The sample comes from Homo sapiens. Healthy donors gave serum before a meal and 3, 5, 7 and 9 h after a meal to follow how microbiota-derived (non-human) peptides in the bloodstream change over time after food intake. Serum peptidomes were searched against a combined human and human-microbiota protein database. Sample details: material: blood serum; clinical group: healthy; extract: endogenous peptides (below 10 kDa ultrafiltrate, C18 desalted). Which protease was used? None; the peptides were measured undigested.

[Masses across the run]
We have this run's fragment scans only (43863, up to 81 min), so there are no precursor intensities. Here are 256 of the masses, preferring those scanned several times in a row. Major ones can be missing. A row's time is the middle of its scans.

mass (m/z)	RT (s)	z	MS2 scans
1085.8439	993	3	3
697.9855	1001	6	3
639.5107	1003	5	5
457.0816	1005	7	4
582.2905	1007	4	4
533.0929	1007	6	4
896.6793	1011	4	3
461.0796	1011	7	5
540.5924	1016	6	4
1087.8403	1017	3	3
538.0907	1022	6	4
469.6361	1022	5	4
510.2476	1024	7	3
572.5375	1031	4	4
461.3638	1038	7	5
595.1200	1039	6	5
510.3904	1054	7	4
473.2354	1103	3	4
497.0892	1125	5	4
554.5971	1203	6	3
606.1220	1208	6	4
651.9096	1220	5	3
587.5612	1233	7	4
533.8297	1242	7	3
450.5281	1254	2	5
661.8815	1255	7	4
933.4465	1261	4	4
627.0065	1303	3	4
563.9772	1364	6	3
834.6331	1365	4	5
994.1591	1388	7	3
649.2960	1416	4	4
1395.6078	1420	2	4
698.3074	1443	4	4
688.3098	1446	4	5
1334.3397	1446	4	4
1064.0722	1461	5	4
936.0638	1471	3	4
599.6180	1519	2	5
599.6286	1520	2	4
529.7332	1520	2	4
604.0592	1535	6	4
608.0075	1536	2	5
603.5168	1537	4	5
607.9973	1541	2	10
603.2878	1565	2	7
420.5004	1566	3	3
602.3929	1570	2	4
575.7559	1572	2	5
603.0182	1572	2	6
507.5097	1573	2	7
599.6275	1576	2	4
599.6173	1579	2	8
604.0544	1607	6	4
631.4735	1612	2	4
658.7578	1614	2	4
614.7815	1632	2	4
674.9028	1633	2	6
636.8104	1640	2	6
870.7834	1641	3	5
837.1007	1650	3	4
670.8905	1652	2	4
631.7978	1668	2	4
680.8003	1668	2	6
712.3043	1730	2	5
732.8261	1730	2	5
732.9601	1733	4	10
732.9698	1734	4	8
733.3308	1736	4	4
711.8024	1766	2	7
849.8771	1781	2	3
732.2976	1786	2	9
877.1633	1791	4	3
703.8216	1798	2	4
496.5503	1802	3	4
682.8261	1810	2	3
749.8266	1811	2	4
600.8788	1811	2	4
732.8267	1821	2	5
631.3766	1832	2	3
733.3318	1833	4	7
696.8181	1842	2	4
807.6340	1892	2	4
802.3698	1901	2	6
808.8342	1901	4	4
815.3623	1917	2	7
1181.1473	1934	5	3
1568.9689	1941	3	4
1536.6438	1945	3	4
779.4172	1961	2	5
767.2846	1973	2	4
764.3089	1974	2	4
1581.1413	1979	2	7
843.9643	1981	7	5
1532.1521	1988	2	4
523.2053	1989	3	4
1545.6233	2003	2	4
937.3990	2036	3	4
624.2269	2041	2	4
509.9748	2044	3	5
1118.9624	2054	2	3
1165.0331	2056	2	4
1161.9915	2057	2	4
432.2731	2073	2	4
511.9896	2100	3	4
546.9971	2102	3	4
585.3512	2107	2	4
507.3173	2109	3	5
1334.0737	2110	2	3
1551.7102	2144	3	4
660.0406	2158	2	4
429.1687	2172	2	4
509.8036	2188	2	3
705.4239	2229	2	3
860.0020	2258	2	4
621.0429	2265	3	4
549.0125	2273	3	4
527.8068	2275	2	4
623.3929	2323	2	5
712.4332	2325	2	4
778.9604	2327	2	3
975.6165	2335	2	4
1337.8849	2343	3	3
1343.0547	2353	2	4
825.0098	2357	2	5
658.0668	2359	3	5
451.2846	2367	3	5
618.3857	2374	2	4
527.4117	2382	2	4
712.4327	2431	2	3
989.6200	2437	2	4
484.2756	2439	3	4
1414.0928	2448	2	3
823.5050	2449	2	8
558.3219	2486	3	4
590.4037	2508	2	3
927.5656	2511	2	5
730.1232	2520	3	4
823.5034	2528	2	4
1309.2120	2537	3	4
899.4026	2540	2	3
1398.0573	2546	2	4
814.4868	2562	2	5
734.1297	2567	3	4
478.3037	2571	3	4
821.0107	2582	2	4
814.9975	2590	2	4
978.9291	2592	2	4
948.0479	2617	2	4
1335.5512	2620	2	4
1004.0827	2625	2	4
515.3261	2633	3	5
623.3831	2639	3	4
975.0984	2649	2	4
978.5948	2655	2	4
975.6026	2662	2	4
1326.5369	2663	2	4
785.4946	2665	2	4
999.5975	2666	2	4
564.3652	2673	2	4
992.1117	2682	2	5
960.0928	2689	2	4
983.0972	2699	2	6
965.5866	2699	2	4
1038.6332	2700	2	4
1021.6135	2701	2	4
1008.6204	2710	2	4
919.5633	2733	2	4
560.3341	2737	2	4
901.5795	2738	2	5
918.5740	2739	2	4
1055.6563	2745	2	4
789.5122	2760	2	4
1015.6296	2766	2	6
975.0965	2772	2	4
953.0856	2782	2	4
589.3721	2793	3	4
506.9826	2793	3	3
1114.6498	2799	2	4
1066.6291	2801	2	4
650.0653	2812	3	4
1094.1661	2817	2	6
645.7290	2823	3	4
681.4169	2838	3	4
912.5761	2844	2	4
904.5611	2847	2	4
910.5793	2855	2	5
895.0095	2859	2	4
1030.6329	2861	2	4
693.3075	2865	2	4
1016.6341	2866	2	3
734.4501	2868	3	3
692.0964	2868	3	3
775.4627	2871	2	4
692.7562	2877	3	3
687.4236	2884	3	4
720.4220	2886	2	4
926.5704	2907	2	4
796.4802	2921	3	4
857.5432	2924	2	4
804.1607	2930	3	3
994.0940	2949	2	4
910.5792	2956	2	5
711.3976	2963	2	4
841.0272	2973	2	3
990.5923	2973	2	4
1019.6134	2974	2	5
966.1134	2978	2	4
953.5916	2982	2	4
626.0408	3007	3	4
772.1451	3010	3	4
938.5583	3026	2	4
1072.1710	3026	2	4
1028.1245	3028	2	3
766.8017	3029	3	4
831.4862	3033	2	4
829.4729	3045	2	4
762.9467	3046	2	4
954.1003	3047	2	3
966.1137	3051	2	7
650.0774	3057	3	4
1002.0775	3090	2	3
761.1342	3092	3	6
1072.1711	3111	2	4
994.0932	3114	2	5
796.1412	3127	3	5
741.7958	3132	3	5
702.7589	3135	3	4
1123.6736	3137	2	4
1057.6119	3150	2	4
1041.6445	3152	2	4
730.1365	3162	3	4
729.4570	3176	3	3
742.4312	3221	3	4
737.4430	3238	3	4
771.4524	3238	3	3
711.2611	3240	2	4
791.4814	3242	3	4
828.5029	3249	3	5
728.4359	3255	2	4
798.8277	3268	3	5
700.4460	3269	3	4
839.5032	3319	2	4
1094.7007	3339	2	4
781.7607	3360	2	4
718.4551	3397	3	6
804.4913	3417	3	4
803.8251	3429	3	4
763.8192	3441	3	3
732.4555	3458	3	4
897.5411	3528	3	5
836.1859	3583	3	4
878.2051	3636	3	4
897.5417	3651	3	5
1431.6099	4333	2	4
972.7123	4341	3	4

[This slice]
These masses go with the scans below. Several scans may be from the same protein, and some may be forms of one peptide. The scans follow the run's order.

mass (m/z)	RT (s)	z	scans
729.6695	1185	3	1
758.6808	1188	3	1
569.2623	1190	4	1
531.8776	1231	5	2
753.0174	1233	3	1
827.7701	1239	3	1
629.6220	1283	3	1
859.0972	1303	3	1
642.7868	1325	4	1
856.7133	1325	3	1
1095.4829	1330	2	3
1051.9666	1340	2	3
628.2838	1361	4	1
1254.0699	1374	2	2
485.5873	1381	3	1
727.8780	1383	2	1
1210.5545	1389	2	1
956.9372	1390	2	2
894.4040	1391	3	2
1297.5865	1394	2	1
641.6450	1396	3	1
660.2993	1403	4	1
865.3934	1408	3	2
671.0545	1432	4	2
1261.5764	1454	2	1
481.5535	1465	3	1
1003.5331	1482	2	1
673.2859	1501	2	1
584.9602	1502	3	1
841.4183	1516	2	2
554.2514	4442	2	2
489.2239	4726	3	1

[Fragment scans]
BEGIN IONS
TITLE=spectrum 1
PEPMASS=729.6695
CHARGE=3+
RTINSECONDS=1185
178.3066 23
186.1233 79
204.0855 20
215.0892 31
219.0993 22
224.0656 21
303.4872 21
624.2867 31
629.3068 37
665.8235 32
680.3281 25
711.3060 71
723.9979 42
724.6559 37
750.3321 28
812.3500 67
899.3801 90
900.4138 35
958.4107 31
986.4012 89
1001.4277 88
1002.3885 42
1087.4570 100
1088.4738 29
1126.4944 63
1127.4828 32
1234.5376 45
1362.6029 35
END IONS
Assigned peaks:
711.3060,y6
812.3500,y7 +T
899.3801,y8 +S
986.4012,y9 +S
1087.4570,y10 +T
1234.5376,y11 +F
1362.6029,y12 +Q
1001.4277,y18^2+
186.1233,b2 +GK
723.9979,prec-17^3+
Ranking:
1. GKSSSYSKQFTSSTSYNRGD (prob. 90%)
Source protein: Fibrinogen alpha chain (FGA, P02671)

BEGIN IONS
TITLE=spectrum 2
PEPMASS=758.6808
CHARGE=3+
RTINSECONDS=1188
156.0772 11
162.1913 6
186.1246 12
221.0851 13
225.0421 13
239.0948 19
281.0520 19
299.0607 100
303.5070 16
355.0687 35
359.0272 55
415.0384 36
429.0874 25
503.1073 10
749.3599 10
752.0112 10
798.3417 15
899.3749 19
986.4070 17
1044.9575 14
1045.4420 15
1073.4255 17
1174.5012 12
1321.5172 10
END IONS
Against scan 1, the neutral mass is about 87.03 Da heavier. The peaks in common include that scan's b2. Shifted by that mass, divided by the ion's charge: that scan's y6 to 798.3417 (y7 here), y7 to 899.3749 (y8 here), y8 to 986.4070 (y9 here), y10 to 1174.5012 (y11 here), y18^2+ to 1044.9575 (y19^2+ here).
Assigned peaks:
798.3417,y7
899.3749,y8 +T
986.4070,y9 +S
1174.5012,y11 +TS
1044.9575,y19^2+
186.1246,b2 +GK
Ranking:
1. GKSSSYSKQFTSSTSYNRGDS (prob. 90%)
Source protein: Fibrinogen alpha chain (FGA, P02671)

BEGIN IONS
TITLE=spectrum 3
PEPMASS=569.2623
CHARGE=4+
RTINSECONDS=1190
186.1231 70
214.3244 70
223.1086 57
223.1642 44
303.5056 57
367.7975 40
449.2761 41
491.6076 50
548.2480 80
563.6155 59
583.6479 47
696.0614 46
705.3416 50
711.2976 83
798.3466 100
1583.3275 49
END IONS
Assigned peaks:
548.2480,y5
711.2976,y6 +Y
798.3466,y7 +S
186.1231,b2 +GK
Ranking:
1. GKSSSYSKQFTSSTSYNRGDS (prob. 60%)
Source protein: Fibrinogen alpha chain (FGA, P02671), if the peptide is right

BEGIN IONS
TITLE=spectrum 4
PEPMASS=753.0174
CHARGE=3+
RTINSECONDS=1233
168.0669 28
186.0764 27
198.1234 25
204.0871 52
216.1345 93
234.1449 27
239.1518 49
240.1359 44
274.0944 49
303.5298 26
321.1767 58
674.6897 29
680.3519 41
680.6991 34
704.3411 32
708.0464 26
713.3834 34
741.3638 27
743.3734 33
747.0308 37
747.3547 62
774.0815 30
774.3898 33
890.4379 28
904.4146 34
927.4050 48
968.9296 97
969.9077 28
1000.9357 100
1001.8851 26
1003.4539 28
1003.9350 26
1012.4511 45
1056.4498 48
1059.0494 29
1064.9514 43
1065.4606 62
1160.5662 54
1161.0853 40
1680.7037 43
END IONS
Assigned peaks:
234.1449,y2 +KS
321.1767,y3 +S
927.4050,y17^2+
1000.9357,y18^2+ +F
904.4146,b16^2+
968.9296,b17^2+ +E
1012.4511,b18^2+ +S
216.1345,y2-18
1056.4498,y19-17^2+
239.1518,b2-18
240.1359,b2-17
1003.4539,b18-18^2+
1003.9350,b18-17^2+
Ranking:
1. KQFTSSTSYNRGDSTFESKS (prob. 90%)
Source protein: Fibrinogen alpha chain (FGA, P02671)

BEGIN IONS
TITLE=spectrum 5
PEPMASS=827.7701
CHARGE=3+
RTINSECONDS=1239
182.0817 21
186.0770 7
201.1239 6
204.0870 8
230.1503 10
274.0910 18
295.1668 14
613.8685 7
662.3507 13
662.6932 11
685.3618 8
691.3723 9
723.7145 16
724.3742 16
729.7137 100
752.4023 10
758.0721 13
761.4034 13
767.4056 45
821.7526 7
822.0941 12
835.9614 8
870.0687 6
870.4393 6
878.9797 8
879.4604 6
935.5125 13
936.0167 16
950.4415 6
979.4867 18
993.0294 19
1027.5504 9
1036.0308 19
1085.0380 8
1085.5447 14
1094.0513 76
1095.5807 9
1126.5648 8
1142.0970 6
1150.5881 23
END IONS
Assigned peaks:
182.0817,y1 +Y
295.1668,y2 +L
1126.5648,y20^2+
230.1503,b2 +TK
613.8685,b11^2+
878.9797,b16^2+
935.5125,b17^2+ +L
993.0294,b18^2+ +D
1094.0513,b20^2+ +SD
1150.5881,b21^2+ +L
1027.5504,b19-18^2+
1085.0380,b20-18^2+
1085.5447,b20-17^2+
1142.0970,b21-17^2+
821.7526,prec-18^3+
822.0941,prec-17^3+
936.0167,b17^2+ isotope
Ranking:
1. TKGQTKRNLAKGKEESLDSDLY (prob. 90%)
Source protein: Platelet basic protein (PPBP, P02775)

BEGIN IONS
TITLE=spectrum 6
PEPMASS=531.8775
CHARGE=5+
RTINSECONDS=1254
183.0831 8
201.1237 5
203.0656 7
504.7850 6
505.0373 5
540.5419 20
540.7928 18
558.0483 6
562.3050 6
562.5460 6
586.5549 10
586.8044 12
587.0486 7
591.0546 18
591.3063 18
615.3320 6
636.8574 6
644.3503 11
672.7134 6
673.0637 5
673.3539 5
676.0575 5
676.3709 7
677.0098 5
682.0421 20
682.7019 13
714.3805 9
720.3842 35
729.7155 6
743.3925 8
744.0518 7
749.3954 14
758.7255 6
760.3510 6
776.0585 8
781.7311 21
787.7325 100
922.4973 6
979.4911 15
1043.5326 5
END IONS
Assigned peaks:
636.8574,b12^2+
922.4973,b17^2+
615.3320,b17^3+
644.3503,b18^3+ +S
682.0421,b19^3+ +L
720.3842,b20^3+ +D
749.3954,b21^3+ +S
787.7325,b22^3+ +D
201.1237,int(SL)
203.0656,int(DS)
Ranking:
1. SSTKGQTKRNLAKGKEESLDSDLY (prob. 90%)
Source protein: Platelet basic protein (PPBP, P02775)

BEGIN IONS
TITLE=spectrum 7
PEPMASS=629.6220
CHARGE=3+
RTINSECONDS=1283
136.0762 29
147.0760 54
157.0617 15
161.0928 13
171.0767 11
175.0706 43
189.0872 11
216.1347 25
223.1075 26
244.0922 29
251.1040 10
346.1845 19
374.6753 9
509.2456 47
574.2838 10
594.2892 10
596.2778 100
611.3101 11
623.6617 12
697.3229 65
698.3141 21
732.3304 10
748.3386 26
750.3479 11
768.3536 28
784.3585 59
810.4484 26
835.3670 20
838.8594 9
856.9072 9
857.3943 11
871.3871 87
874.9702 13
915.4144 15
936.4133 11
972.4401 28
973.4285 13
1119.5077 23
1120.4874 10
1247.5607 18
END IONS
Assigned peaks:
346.1845,y3 +NRG
509.2456,y4 +Y
596.2778,y5 +S
697.3229,y6 +T
784.3585,y7 +S
871.3871,y8 +S
972.4401,y9 +T
1119.5077,y10 +F
1247.5607,y11 +Q
856.9072,y15^2+
175.0706,b2 +SS
768.3536,b7
915.4144,b8 +F
157.0617,b2-18
244.0922,b3-18
750.3479,b7-18
147.0760,a2
161.0928,int(TS-28)
171.0767,int(TS-18)
189.0872,int(TS)
216.1347,int(SK)
223.1075,int(SY-28)
251.1040,int(SY)
136.0762,imm(Y)
Ranking:
1. SSSYSKQFTSSTSYNRG (prob. 99%)
Source protein: Fibrinogen alpha chain (FGA, P02671)

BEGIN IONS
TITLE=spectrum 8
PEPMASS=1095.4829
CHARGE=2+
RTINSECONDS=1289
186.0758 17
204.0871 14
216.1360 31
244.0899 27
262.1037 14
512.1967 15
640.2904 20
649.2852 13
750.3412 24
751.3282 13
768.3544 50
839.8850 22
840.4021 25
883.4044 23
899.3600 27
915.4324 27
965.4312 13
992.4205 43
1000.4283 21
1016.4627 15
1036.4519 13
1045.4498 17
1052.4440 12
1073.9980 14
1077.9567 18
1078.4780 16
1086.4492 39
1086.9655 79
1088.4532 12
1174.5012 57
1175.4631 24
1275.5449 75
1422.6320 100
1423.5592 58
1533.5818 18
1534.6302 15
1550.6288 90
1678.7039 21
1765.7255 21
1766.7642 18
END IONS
Relative to scan 7, the neutral mass is about 303.11 Da heavier. Shared peaks include scan 7's b7 and b8. Moved by the same mass: that scan's y3 to 649.2852 (y6 here), y6 to 1000.4283 (y9 here), y8 to 1174.5012 (y11 here), y9 to 1275.5449 (y12 here), y10 to 1422.6320 (y13 here).
Assigned peaks:
649.2852,y6
1000.4283,y9 +TSY
1174.5012,y11 +SS
1275.5449,y12 +T
1422.6320,y13 +F
839.8850,y15^2+ +KQ
883.4044,y16^2+ +S
262.1037,b3 +SSS
512.1967,b5 +YS
640.2904,b6 +K
768.3544,b7 +Q
915.4324,b8 +F
1016.4627,b9 +T
992.4205,b18^2+
244.0899,b3-18
750.3412,b7-18
751.3282,b7-17
1086.9655,prec-17^2+
216.1360,int(SK)
Ranking:
1. SSSYSKQFTSSTSYNRGDST (prob. 99%)
Source protein: Fibrinogen alpha chain (FGA, P02671)

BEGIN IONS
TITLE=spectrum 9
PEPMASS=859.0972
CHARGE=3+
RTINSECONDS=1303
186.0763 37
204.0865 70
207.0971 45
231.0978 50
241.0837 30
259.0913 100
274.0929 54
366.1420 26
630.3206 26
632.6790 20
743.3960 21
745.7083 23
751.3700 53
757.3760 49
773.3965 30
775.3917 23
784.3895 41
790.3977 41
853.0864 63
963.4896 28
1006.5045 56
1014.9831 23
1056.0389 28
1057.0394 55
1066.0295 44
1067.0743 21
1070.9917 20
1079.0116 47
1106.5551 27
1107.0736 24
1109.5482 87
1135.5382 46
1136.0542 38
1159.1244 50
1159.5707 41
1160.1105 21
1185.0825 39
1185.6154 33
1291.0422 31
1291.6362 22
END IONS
Assigned peaks:
207.0971,y2 +TS
1066.0295,y19^2+
1109.5482,y20^2+ +S
259.0913,b2 +EE
1014.9831,b18^2+
1079.0116,b19^2+ +K
1135.5382,b20^2+ +L
1185.0825,b21^2+ +V
1057.0394,y19-18^2+
241.0837,b2-18
231.0978,a2
853.0864,prec-18^3+
Ranking:
1. EEVSGNVSPGTRREYHTEKLVTS (prob. 90%)
Source protein: Fibrinogen alpha chain (FGA, P02671)

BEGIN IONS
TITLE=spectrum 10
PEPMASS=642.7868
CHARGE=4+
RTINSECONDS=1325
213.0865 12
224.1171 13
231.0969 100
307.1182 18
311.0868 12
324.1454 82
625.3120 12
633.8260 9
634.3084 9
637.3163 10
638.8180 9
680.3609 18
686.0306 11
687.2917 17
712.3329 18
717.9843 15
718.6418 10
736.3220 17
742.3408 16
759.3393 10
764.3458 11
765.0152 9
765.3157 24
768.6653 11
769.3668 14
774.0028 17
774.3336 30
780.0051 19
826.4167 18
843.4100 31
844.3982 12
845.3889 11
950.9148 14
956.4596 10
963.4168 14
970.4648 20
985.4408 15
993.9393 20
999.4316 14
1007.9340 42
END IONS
Assigned peaks:
231.0969,y2 +PD
712.3329,y6
324.1454,b2 +WH
687.2917,b12^2+
764.3458,b14^2+ +PG
780.0051,b22^3+
213.0865,y2-18
Ranking:
1. WHSESGSFRPDSPGSGNARPNNPD (prob. 60%)
Source protein: Fibrinogen alpha chain (FGA, P02671), if the peptide is right

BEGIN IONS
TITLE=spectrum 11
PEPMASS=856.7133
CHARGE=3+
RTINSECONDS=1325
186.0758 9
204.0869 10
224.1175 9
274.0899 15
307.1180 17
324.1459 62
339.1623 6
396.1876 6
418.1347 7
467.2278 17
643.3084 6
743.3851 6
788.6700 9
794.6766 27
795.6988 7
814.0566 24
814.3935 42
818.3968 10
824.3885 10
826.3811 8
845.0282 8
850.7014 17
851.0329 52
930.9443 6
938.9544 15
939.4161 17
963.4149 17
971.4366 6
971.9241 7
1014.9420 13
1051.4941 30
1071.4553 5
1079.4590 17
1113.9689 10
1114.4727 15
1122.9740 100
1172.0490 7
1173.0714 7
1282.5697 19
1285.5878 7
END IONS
Assigned peaks:
1282.5697,y13
971.4366,y19^2+
1014.9420,y20^2+ +S
324.1459,b2 +WH
1114.4727,y22-17^2+
850.7014,prec-18^3+
851.0329,prec-17^3+
Ranking:
1. WHSESGSFRPDSPGSGNARPNNPD (prob. 60%)
Source protein: Fibrinogen alpha chain (FGA, P02671), if the peptide is right

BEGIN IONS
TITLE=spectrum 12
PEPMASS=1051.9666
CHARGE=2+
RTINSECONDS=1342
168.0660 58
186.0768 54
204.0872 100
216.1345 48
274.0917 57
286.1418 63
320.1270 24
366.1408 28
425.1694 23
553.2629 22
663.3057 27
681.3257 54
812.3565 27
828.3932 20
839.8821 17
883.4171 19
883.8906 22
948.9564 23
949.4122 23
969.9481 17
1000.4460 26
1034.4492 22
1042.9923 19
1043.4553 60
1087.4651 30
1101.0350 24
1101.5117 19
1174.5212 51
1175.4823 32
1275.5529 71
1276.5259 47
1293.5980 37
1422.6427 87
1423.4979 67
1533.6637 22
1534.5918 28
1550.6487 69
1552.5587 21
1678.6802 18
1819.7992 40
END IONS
Relative to scan 8, this peptide measures about 87.03 Da lighter. Shared peaks include that scan's y9, y11, y12, y13, y15^2+ and y16^2+. Moved by the same mass: scan 8's b5 to 425.1694 (b4 here), b6 to 553.2629 (b5 here), b7 to 681.3257 (b6 here), b8 to 828.3932 (b7 here).
Assigned peaks:
812.3565,y7
1000.4460,y9 +TS
1087.4651,y10 +S
1174.5212,y11 +S
1275.5529,y12 +T
1422.6427,y13 +F
839.8821,y15^2+ +KQ
883.4171,y16^2+ +S
425.1694,b4
553.2629,b5 +K
681.3257,b6 +Q
828.3932,b7 +F
1533.6637,y14-17
320.1270,b3-18
663.3057,b6-18
1043.4553,prec-17^2+
Ranking:
1. SSYSKQFTSSTSYNRGDST (prob. 90%)
Source protein: Fibrinogen alpha chain (FGA, P02671)

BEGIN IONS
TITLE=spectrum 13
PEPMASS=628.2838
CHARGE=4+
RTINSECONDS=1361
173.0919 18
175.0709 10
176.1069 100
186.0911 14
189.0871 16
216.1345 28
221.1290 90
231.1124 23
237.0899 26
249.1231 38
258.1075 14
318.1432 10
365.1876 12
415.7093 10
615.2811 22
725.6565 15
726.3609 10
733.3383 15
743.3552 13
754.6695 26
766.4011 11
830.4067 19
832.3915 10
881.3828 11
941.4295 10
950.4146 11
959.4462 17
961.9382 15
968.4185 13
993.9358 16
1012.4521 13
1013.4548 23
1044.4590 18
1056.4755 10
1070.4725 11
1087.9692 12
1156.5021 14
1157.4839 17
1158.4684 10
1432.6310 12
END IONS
Assigned peaks:
237.0899,y2 +M[Oxidation]A
365.1876,y3 +K
615.2811,y5 +SY
830.4067,y7 +SK
415.7093,y7^2+
959.4462,y8 +E
950.4146,y16^2+
993.9358,y17^2+ +S
1087.9692,y19^2+ +ST
725.6565,y19^3+
754.6695,y20^3+ +S
249.1231,b2 +FT
1044.4590,b9
173.0919,y2-64
726.3609,y6-17
941.4295,y8-18
231.1124,b2-18
318.1432,b3-18
221.1290,a2
175.0709,int(SS)
189.0871,int(TS)
216.1345,int(SK)
Ranking:
1. FTSSTSYNRGDSTFESKSYKM[Oxidation]A (prob. 90%)
Source protein: Fibrinogen alpha chain (FGA, P02671)

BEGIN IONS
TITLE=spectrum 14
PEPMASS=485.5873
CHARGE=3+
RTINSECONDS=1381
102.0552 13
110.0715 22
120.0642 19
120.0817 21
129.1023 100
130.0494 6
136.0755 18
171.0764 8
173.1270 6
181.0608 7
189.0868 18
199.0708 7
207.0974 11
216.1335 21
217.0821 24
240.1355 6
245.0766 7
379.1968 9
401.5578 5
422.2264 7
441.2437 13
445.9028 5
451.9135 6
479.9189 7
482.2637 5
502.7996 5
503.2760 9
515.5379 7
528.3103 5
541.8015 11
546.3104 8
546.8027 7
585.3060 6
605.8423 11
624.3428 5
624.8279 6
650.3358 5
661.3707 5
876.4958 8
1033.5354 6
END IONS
Assigned peaks:
120.0642,y1 +T
207.0974,y2 +S
422.2264,y4 +SK
541.8015,y9^2+
605.8423,y10^2+ +K
245.0766,b2 +DE
379.1968,b6^2+
1033.5354,b8 +LY
624.8279,b10^2+ +SK
102.0552,y1-18
189.0868,y2-18
661.3707,y11-18^2+
624.3428,b5-18
217.0821,a2
479.9189,prec-17^3+
136.0755,imm(Y)
Ranking:
1. DEKLRDLYSKST (prob. 99%)
Source protein: Apolipoprotein C-II (APOC2, P02655)

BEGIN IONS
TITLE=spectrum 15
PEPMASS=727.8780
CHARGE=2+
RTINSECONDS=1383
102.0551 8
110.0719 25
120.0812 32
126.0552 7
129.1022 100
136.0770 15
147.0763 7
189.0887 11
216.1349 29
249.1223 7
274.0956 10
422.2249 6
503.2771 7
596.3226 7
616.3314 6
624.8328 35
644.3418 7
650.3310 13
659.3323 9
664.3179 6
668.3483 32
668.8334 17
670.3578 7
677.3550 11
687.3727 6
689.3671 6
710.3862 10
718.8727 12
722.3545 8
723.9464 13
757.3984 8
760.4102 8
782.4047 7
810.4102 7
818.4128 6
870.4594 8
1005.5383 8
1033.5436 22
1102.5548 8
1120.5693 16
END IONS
Same neutral mass as scan 14, at another charge and at about the same time. Shared peaks include scan 14's b8, b10^2+ and y4.
Assigned peaks:
422.2249,y4
670.3578,y11^2+
757.3984,b6
870.4594,b7 +L
1033.5436,b8 +Y
1120.5693,b9 +S
624.8328,b10^2+ +K
668.3483,b11^2+ +S
102.0551,y1-18
189.0887,y2-18
1102.5548,b9-18
616.3314,b10-17^2+
659.3323,b11-18^2+
1005.5383,a8
718.8727,prec-18^2+
136.0770,imm(Y)
Ranking:
1. DEKLRDLYSKST (prob. 99%)
Source protein: Apolipoprotein C-II (APOC2, P02655)

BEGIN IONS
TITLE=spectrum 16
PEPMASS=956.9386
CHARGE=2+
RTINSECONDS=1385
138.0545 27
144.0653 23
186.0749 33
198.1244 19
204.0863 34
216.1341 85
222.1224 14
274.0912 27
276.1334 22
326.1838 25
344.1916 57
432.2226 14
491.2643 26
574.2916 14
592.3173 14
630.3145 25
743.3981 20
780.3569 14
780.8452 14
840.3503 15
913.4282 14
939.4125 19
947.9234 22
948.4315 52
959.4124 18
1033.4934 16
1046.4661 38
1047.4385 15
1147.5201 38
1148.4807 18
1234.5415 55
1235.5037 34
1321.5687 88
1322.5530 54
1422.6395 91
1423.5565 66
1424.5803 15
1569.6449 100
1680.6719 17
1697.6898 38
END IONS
Assigned peaks:
959.4124,y8
1046.4661,y9 +S
1147.5201,y10 +T
1234.5415,y11 +S
1321.5687,y12 +S
1422.6395,y13 +T
913.4282,y16^2+ +KQF
216.1341,b2 +SK
344.1916,b3 +Q
491.2643,b4 +F
592.3173,b5 +T
780.3569,b14^2+
198.1244,b2-18
326.1838,b3-18
574.2916,b5-18
947.9234,prec-18^2+
948.4315,prec-17^2+
276.1334,int(QF)
Ranking:
1. SKQFTSSTSYNRGDSTF (prob. 99%)
Source protein: Fibrinogen alpha chain (FGA, P02671)

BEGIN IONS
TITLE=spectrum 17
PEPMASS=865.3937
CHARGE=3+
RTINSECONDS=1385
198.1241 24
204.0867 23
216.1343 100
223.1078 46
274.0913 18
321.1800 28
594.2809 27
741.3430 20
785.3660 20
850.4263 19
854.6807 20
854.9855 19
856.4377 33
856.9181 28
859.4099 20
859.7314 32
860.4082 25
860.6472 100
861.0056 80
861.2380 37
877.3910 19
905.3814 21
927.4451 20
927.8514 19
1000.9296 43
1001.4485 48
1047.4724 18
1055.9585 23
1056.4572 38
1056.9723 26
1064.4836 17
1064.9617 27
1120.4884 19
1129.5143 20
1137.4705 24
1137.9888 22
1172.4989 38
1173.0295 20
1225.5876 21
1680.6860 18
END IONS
Relative to scan 4, this peptide measures about 337.13 Da heavier. Shared peaks include scan 4's y3 and y18^2+. Moved by the same mass, divided by the ion's charge: that scan's b17^2+ to 1137.4705 (b20^2+ here).
Assigned peaks:
321.1800,y3 +SKS
785.3660,y7
1000.9296,y18^2+
1064.9617,y19^2+ +Q
594.2809,b5
741.3430,b6 +F
905.3814,b16^2+
1137.4705,b20^2+
216.1343,y2-18
1055.9585,y19-18^2+
1056.4572,y19-17^2+
1120.4884,y20-17^2+
1064.4836,b19-17^2+
1172.4989,b21-17^2+
223.1078,a2
859.7314,prec-17^3+
Ranking:
1. SYSKQFTSSTSYNRGDSTFESKS (prob. 60%)
Source protein: Fibrinogen alpha chain (FGA, P02671), if the peptide is right

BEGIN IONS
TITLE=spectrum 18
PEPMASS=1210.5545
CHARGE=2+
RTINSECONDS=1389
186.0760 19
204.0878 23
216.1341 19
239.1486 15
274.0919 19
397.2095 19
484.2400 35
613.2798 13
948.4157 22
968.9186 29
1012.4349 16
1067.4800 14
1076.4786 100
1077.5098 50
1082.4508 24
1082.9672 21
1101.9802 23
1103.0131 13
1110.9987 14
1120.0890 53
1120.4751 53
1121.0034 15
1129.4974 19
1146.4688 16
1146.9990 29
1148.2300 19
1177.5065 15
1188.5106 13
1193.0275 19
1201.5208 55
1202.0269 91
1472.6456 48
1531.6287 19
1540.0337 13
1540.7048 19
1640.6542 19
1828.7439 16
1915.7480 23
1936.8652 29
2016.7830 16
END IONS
Against scan 4, the neutral mass is about 163.06 Da heavier. Shared peaks include scan 4's b17^2+ and b18^2+. Shifted by that mass: that scan's y2 to 397.2095 (y3 here), y3 to 484.2400 (y4 here).
Assigned peaks:
397.2095,y3 +KSY
484.2400,y4 +S
613.2798,y5 +E
948.4157,y8 +STF
1120.4751,y10 +GD
1936.8652,b17
968.9186,b17^2+
1012.4349,b18^2+ +S
239.1486,b2-18
1067.4800,b19-18^2+
1110.9987,b20-18^2+
1202.0269,prec-17^2+
Ranking:
1. KQFTSSTSYNRGDSTFESKSY (prob. 90%)
Source protein: Fibrinogen alpha chain (FGA, P02671)

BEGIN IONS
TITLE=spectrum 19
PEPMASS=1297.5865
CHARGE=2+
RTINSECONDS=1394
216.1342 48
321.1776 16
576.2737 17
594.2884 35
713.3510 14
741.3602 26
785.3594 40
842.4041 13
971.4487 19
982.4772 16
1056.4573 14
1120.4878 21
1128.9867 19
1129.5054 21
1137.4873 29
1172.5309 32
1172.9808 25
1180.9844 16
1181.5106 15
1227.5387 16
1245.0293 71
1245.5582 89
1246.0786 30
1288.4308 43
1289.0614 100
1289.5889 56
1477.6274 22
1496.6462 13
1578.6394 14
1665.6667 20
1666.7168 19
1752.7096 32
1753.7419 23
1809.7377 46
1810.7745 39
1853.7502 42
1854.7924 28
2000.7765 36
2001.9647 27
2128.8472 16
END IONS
Assigned peaks:
321.1776,y3 +SKS
785.3594,y7
1227.5387,y11
1477.6274,y13 +SY
1172.5309,y21^2+
594.2884,b5
741.3602,b6 +F
842.4041,b7 +T
1137.4873,b20^2+
216.1342,y2-18
1056.4573,y19-17^2+
1120.4878,y20-17^2+
1245.5582,y22-17^2+
576.2737,b5-18
1128.9867,b20-17^2+
1289.0614,prec-17^2+
Ranking:
1. SYSKQFTSSTSYNRGDSTFESKS (prob. 90%)
Source protein: Fibrinogen alpha chain (FGA, P02671)

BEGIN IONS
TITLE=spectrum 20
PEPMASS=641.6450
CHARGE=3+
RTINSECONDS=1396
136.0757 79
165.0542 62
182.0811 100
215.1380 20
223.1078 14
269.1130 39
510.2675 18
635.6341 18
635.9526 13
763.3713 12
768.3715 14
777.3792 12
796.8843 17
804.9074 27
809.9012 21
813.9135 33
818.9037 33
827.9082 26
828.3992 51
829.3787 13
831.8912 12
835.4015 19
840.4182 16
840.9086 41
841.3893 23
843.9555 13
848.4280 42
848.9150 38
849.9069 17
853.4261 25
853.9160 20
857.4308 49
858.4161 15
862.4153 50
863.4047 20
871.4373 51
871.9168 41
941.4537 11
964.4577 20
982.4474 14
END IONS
Assigned peaks:
182.0811,y1 +Y
269.1130,y2 +S
828.3992,y8
941.4537,y9 +I
840.9086,y16^2+
853.4261,b8
982.4474,b9 +E
777.3792,b15^2+
827.9082,b16^2+ +T
871.4373,b17^2+ +S
831.8912,y16-18^2+
510.2675,b4-18
835.4015,b8-18
964.4577,b9-18
768.3715,b15-18^2+
818.9037,b16-18^2+
862.4153,b17-18^2+
215.1380,a2
635.6341,prec-18^3+
136.0757,imm(Y)
Ranking:
1. ELERPGGNEITRGGSTSY (prob. 90%)
Source protein: Fibrinogen alpha chain (FGA, P02671)

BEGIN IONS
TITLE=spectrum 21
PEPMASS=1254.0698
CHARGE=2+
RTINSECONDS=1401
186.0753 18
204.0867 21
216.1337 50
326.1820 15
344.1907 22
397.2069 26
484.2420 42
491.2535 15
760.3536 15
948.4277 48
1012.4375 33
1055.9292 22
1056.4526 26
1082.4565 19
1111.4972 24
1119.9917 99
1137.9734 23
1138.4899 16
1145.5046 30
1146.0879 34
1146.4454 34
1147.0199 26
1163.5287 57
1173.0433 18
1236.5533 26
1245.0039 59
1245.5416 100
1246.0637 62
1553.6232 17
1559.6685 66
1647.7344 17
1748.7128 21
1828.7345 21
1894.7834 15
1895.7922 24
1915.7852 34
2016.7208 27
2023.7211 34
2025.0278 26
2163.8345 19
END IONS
Compared with scan 18, this peptide measures about 87.03 Da heavier. Shared peaks include scan 18's y3, y4 and y8. Shifted by that mass, divided by the ion's charge: that scan's b17^2+ to 1012.4375 (b18^2+ here).
Assigned peaks:
397.2069,y3 +KSY
484.2420,y4 +S
760.3536,y6 +FE
948.4277,y8 +ST
1082.4565,y19^2+
216.1337,b2 +SK
344.1907,b3 +Q
491.2535,b4 +F
1012.4375,b18^2+
1163.5287,b21^2+ +SKS
1137.9734,y20-17^2+
326.1820,b3-18
1111.4972,b20-17^2+
1245.5416,prec-17^2+
Ranking:
1. SKQFTSSTSYNRGDSTFESKSY (prob. 90%)
Source protein: Fibrinogen alpha chain (FGA, P02671)

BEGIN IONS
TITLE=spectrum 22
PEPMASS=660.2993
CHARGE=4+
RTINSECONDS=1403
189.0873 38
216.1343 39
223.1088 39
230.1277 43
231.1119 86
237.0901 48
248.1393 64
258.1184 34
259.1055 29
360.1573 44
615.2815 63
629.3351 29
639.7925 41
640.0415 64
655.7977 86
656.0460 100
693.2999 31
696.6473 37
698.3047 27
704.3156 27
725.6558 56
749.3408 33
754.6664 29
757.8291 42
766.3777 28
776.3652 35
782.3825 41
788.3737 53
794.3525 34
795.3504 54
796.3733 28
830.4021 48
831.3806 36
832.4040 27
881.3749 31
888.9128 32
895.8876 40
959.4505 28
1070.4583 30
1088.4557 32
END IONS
Against scan 13, the neutral mass is about 128.06 Da heavier. The peaks in common include scan 13's y2, y5, y7, y8, y19^3+ and y20^3+.
Assigned peaks:
237.0901,y2 +M[Oxidation]A
615.2815,y5 +SYK
830.4021,y7 +SK
959.4505,y8 +E
696.6473,y18^3+
725.6558,y19^3+ +S
754.6664,y20^3+ +S
704.3156,b19^3+
259.1055,b2-17
360.1573,b3-17
757.8291,b14-18^2+
895.8876,b16-18^2+
248.1393,a2
655.7977,prec-18^4+
656.0460,prec-17^4+
189.0873,int(TS)
216.1343,int(SK)
Ranking:
1. QFTSSTSYNRGDSTFESKSYKM[Oxidation]A (prob. 90%)
Source protein: Fibrinogen alpha chain (FGA, P02671)

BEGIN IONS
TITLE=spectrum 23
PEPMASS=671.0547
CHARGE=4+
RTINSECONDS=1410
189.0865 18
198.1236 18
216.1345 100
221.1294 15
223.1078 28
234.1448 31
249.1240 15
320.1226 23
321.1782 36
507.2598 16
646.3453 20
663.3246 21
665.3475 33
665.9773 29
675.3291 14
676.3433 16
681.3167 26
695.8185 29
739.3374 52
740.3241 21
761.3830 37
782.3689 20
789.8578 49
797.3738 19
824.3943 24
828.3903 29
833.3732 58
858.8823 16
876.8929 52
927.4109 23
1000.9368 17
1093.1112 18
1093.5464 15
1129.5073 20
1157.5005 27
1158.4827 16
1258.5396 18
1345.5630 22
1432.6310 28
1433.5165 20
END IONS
Compared with scan 19, the neutral mass is about 87.03 Da heavier. Shared peaks include scan 19's y3. Moved by the same mass: that scan's b5 to 681.3167 (b6 here), b6 to 828.3903 (b7 here).
Assigned peaks:
234.1448,y2 +KS
321.1782,y3 +S
695.8185,y12^2+
739.3374,y13^2+ +S
789.8578,y14^2+ +T
833.3732,y15^2+ +S
876.8929,y16^2+ +S
927.4109,y17^2+ +T
1000.9368,y18^2+ +F
681.3167,b6
828.3903,b7 +F
216.1345,y2-18
320.1226,b3-18
189.0865,int(TS)
221.1294,int(FT-28)
249.1240,int(FT)
507.2598,int(YSKQ)
Ranking:
1. SSYSKQFTSSTSYNRGDSTFESKS (prob. 90%)
Source protein: Fibrinogen alpha chain (FGA, P02671)

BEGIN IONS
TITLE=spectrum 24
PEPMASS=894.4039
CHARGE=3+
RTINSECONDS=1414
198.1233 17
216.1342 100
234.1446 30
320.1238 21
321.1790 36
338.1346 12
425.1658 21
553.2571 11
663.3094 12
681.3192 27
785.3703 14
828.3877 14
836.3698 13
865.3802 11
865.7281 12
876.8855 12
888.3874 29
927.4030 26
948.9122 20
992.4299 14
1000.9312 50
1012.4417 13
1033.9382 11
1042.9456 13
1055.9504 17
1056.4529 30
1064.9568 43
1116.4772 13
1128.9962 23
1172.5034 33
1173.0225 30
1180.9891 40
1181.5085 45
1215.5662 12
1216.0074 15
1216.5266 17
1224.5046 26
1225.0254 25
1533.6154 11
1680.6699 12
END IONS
The same neutral mass as scan 23, at another charge and at about the same time. Shared peaks include that scan's b6, b7, y2, y3, y16^2+, y17^2+ and y18^2+.
Assigned peaks:
234.1446,y2 +KS
321.1790,y3 +S
785.3703,y7
876.8855,y16^2+
927.4030,y17^2+ +T
1000.9312,y18^2+ +F
1064.9568,y19^2+ +Q
338.1346,b3 +SSY
425.1658,b4 +S
553.2571,b5 +K
681.3192,b6 +Q
828.3877,b7 +F
948.9122,b17^2+
992.4299,b18^2+ +S
1042.9456,b19^2+ +T
1116.4772,b20^2+ +F
216.1342,y2-18
1055.9504,y19-18^2+
1056.4529,y19-17^2+
320.1238,b3-18
663.3094,b6-18
1033.9382,b19-18^2+
1172.5034,b21-17^2+
1216.0074,b22-17^2+
888.3874,prec-18^3+
Ranking:
1. SSYSKQFTSSTSYNRGDSTFESKS (prob. 99%)
Source protein: Fibrinogen alpha chain (FGA, P02671)

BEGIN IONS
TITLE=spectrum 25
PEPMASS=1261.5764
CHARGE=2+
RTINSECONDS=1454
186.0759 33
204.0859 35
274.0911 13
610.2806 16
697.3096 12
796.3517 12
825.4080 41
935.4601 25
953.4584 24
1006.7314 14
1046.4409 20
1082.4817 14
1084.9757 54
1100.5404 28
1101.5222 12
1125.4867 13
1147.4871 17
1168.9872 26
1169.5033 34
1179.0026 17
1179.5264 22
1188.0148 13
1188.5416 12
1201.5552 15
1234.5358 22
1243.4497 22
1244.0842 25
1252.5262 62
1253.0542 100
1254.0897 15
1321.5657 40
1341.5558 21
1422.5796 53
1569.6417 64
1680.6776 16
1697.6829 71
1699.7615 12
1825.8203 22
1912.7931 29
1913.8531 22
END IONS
Relative to scan 2, this peptide measures about 248.12 Da heavier. Moved by the same mass: scan 2's y7 to 1046.4409 (y9 here), y8 to 1147.4871 (y10 here), y9 to 1234.5358 (y11 here).
Assigned peaks:
796.3517,y7
1046.4409,y9 +SY
1147.4871,y10 +T
1234.5358,y11 +S
1321.5657,y12 +S
1422.5796,y13 +T
1569.6417,y14 +F
1825.8203,y16 +KQ
1125.4867,y20^2+
1168.9872,y21^2+ +S
610.2806,b6
697.3096,b7 +S
825.4080,b8 +K
953.4584,b9 +Q
1100.5404,b10 +F
1201.5552,b11 +T
1084.9757,b20^2+
1179.0026,b22^2+ +ST
1680.6776,y15-17
935.4601,b9-18
1253.0542,prec-17^2+
Ranking:
1. GKSSSYSKQFTSSTSYNRGDSTF (prob. 99%)
Source protein: Fibrinogen alpha chain (FGA, P02671)

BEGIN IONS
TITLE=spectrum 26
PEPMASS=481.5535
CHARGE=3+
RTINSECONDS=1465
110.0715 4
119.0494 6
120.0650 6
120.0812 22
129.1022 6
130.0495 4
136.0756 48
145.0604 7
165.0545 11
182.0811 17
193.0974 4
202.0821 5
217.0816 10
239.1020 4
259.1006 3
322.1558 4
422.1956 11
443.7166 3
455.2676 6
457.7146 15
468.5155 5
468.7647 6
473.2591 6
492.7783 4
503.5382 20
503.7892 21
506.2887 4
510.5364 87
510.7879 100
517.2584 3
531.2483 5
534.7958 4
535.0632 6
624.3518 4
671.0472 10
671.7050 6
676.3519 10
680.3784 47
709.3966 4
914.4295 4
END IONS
Assigned peaks:
120.0650,y1 +T
322.1558,b5^2+
422.1956,b7^2+ +EA
914.4295,b8 +A
457.7146,b8^2+
531.2483,b9^2+ +F
217.0816,y2-18
110.0715,imm(H)
120.0812,imm(F)
Ranking:
1. HRHPDEAAFFDT (prob. 90%)
Source protein: Fibrinogen alpha chain (FGA, P02671)

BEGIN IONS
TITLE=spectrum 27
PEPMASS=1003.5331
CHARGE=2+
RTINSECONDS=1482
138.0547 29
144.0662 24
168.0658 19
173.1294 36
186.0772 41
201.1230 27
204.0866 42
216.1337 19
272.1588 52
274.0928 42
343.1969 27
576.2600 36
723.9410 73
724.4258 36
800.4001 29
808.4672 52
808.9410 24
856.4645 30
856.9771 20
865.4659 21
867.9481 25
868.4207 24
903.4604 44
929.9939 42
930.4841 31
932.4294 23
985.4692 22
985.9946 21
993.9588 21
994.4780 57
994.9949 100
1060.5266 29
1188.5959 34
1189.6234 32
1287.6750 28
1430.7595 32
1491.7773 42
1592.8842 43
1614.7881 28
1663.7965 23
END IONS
Assigned peaks:
576.2600,y5
932.4294,y8 +DQL
1060.5266,y9 +K
1287.6750,y11 +VK
1491.7773,y13 +GF
867.9481,y16^2+ +AAT
903.4604,y17^2+ +A
201.1230,b2 +SI
272.1588,b3 +A
343.1969,b4 +A
808.4672,b16^2+
929.9939,b18^2+ +NE
856.4645,b17-18^2+
856.9771,b17-17^2+
173.1294,a2
Ranking:
1. SIAAATGFVKKDQLGKNEE (prob. 99%)
Source protein: Alpha-synuclein (SNCA, P37840)

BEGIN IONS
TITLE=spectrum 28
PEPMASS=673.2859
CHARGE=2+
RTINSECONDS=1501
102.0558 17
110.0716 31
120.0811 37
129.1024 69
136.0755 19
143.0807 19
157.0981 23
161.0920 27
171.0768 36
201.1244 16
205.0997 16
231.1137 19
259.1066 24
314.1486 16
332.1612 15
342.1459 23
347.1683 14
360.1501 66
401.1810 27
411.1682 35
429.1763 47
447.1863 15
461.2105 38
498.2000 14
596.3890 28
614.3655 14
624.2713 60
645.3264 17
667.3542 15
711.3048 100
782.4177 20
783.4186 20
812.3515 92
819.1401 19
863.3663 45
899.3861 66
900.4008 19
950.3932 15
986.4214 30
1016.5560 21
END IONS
Relative to scan 1, this peptide measures about 841.43 Da lighter. The peaks in common include scan 1's y6, y7, y8 and y9.
Assigned peaks:
347.1683,y3 +RGD
461.2105,y4 +N
624.2713,y5 +Y
711.3048,y6 +S
812.3515,y7 +T
899.3861,y8 +S
986.4214,y9 +S
259.1066,b2 +[Gln->pyro-Glu]-QF
360.1501,b3 +T
447.1863,b4 +S
342.1459,b3-18
429.1763,b4-18
231.1137,a2
332.1612,a3
120.0811,imm(F)
136.0755,imm(Y)
Ranking:
1. [Gln->pyro-Glu]-QFTSSTSYNRGD (prob. 99%)
Source protein: Fibrinogen alpha chain (FGA, P02671)

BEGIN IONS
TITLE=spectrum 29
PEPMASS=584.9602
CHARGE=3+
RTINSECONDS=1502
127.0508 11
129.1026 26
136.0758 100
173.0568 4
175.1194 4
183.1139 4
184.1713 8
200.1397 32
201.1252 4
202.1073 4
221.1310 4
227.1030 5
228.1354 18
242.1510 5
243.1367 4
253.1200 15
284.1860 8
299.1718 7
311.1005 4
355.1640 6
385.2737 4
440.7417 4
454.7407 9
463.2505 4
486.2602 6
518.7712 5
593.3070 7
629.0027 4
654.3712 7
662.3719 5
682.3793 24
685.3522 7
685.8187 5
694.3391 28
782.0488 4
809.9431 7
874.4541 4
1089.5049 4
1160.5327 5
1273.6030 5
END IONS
Assigned peaks:
253.1200,y2 +YA
228.1354,b2 +NL
299.1718,b3 +A
593.3070,b11^2+
694.3391,b13^2+ +SD
685.8187,b13-17^2+
200.1397,a2
183.1139,int(SL-18)
201.1252,int(SL)
136.0758,imm(Y)
Ranking:
1. NLAKGKEESLDSDLYA (prob. 90%)
Source protein: Platelet basic protein (PPBP, P02775)

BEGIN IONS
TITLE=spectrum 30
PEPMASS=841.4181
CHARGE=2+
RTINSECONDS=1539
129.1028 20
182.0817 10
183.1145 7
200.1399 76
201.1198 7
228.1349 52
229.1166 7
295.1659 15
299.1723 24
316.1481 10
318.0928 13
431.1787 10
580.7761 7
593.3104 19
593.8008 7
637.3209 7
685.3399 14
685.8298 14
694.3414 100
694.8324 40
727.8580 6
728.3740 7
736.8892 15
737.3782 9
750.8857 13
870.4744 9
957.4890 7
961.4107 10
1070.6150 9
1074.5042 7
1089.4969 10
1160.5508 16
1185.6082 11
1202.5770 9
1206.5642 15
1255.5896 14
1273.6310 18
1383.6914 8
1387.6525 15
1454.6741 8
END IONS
Compared with scan 29, this peptide measures about 71.04 Da lighter. The peaks in common include that scan's b2, b3, b11^2+ and b13^2+. Shifted by that mass: that scan's y2 to 182.0817 (y1 here).
Assigned peaks:
182.0817,y1 +Y
295.1659,y2 +L
1255.5896,y11
1383.6914,y12 +K
1454.6741,y13 +A
727.8580,y13^2+
228.1349,b2 +NL
299.1723,b3 +A
870.4744,b8
957.4890,b9 +S
1185.6082,b11 +LD
593.3104,b11^2+
1387.6525,b13 +SD
694.3414,b13^2+
750.8857,b14^2+ +L
685.3399,b13-18^2+
685.8298,b13-17^2+
200.1399,a2
229.1166,int(LD)
318.0928,int(DSD)
431.1787,int(LDSD)
Ranking:
1. NLAKGKEESLDSDLY (prob. 99%)
Source protein: Platelet basic protein (PPBP, P02775)

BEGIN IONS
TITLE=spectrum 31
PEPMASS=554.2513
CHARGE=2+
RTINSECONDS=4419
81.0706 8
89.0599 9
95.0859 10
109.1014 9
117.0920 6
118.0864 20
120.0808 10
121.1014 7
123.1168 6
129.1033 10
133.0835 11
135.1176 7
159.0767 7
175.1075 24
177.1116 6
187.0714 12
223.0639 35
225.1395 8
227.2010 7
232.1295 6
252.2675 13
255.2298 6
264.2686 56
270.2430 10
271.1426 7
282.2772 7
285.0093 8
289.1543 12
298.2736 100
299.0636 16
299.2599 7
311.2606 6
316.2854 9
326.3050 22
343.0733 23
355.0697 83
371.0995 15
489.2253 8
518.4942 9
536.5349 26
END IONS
Assigned peaks:
118.0864,y1 +V
175.1075,y2 +G
232.1295,y3 +G
289.1543,y4 +G
489.2253,y6 +AE
187.0714,b2 +GE
271.1426,y4-18
159.0767,a2
120.0808,imm(F)
Ranking:
1. GEGDFLAEGGGV (prob. 90%)
Source protein: Fibrinogen alpha chain (FGA, P02671)

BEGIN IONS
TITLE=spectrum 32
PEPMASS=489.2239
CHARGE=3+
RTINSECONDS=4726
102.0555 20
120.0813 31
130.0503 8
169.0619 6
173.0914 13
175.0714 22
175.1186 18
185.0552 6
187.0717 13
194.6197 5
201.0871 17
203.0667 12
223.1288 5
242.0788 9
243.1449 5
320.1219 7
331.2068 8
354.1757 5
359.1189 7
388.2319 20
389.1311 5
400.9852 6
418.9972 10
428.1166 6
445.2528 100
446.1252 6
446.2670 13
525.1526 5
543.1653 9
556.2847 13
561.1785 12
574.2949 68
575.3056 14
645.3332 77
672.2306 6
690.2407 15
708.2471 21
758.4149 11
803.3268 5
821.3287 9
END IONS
Assigned peaks:
175.1186,y1 +R
331.2068,y3 +GV
388.2319,y4 +G
194.6197,y4^2+
445.2528,y5 +G
223.1288,y5^2+
574.2949,y6 +E
645.3332,y7 +A
758.4149,y8 +L
203.0667,b2 +DS
389.1311,b4 +GE
561.1785,b6 +GD
708.2471,b7 +F
821.3287,b8 +L
556.2847,y6-18
185.0552,b2-18
242.0788,b3-18
543.1653,b6-18
690.2407,b7-18
803.3268,b8-18
175.0714,a2
169.0619,int(GE-18)
173.0914,int(AE-28)
187.0717,int(GE)
201.0871,int(AE)
320.1219,int(GDF)
359.1189,int(GEGD)
102.0555,imm(E)
120.0813,imm(F)
Ranking:
1. DSGEGDFLAEGGGVR (prob. 99%)
Source protein: Fibrinogen alpha chain (FGA, P02671)

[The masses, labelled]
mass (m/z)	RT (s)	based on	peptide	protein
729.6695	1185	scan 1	GKSSSYSKQFTSSTSYNRGD	FGA
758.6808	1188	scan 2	GKSSSYSKQFTSSTSYNRGDS	FGA
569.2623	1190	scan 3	GKSSSYSKQFTSSTSYNRGDS (uncertain)	FGA, if the peptide is right
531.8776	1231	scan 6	SSTKGQTKRNLAKGKEESLDSDLY	PPBP
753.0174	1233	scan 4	KQFTSSTSYNRGDSTFESKS	FGA
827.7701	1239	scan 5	TKGQTKRNLAKGKEESLDSDLY	PPBP
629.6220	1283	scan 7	SSSYSKQFTSSTSYNRG	FGA
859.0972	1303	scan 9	EEVSGNVSPGTRREYHTEKLVTS	FGA
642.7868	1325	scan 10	WHSESGSFRPDSPGSGNARPNNPD (uncertain)	FGA, if the peptide is right
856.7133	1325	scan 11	WHSESGSFRPDSPGSGNARPNNPD (uncertain)	FGA, if the peptide is right
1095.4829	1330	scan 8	SSSYSKQFTSSTSYNRGDST	FGA
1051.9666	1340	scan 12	SSYSKQFTSSTSYNRGDST	FGA
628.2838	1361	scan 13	FTSSTSYNRGDSTFESKSYKM[Oxidation]A	FGA
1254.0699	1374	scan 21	SKQFTSSTSYNRGDSTFESKSY	FGA
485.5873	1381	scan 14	DEKLRDLYSKST	APOC2
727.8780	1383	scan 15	DEKLRDLYSKST	APOC2
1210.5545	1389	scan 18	KQFTSSTSYNRGDSTFESKSY	FGA
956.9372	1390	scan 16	SKQFTSSTSYNRGDSTF	FGA
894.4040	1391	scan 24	SSYSKQFTSSTSYNRGDSTFESKS	FGA
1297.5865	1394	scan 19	SYSKQFTSSTSYNRGDSTFESKS	FGA
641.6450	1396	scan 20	ELERPGGNEITRGGSTSY	FGA
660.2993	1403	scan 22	QFTSSTSYNRGDSTFESKSYKM[Oxidation]A	FGA
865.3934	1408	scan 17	SYSKQFTSSTSYNRGDSTFESKS (uncertain)	FGA, if the peptide is right
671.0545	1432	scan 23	SSYSKQFTSSTSYNRGDSTFESKS	FGA
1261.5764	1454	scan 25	GKSSSYSKQFTSSTSYNRGDSTF	FGA
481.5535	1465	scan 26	HRHPDEAAFFDT	FGA
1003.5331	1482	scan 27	SIAAATGFVKKDQLGKNEE	SNCA
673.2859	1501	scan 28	[Gln->pyro-Glu]-QFTSSTSYNRGD	FGA
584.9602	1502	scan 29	NLAKGKEESLDSDLYA	PPBP
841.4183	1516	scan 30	NLAKGKEESLDSDLY	PPBP
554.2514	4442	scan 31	GEGDFLAEGGGV	FGA
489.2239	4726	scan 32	DSGEGDFLAEGGGVR	FGA

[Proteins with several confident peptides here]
- Scans 1, 2, 4, 7, 8, 9, 12, 13, 16, 18, 19, 20, 21, 22, 23, 24, 25, 26, 28, 31 and 32: 20 peptides of Fibrinogen alpha chain (FGA, P02671). These scans cover residues 21-35, 260-277, 414-436, 511-522 and 574-604 of its 866 residues. Scans 3, 10, 11 and 17 may belong here too.
- Scans 5, 6, 29 and 30: 4 peptides of Platelet basic protein (PPBP, P02775). These scans cover residues 35-59 of its 128 residues.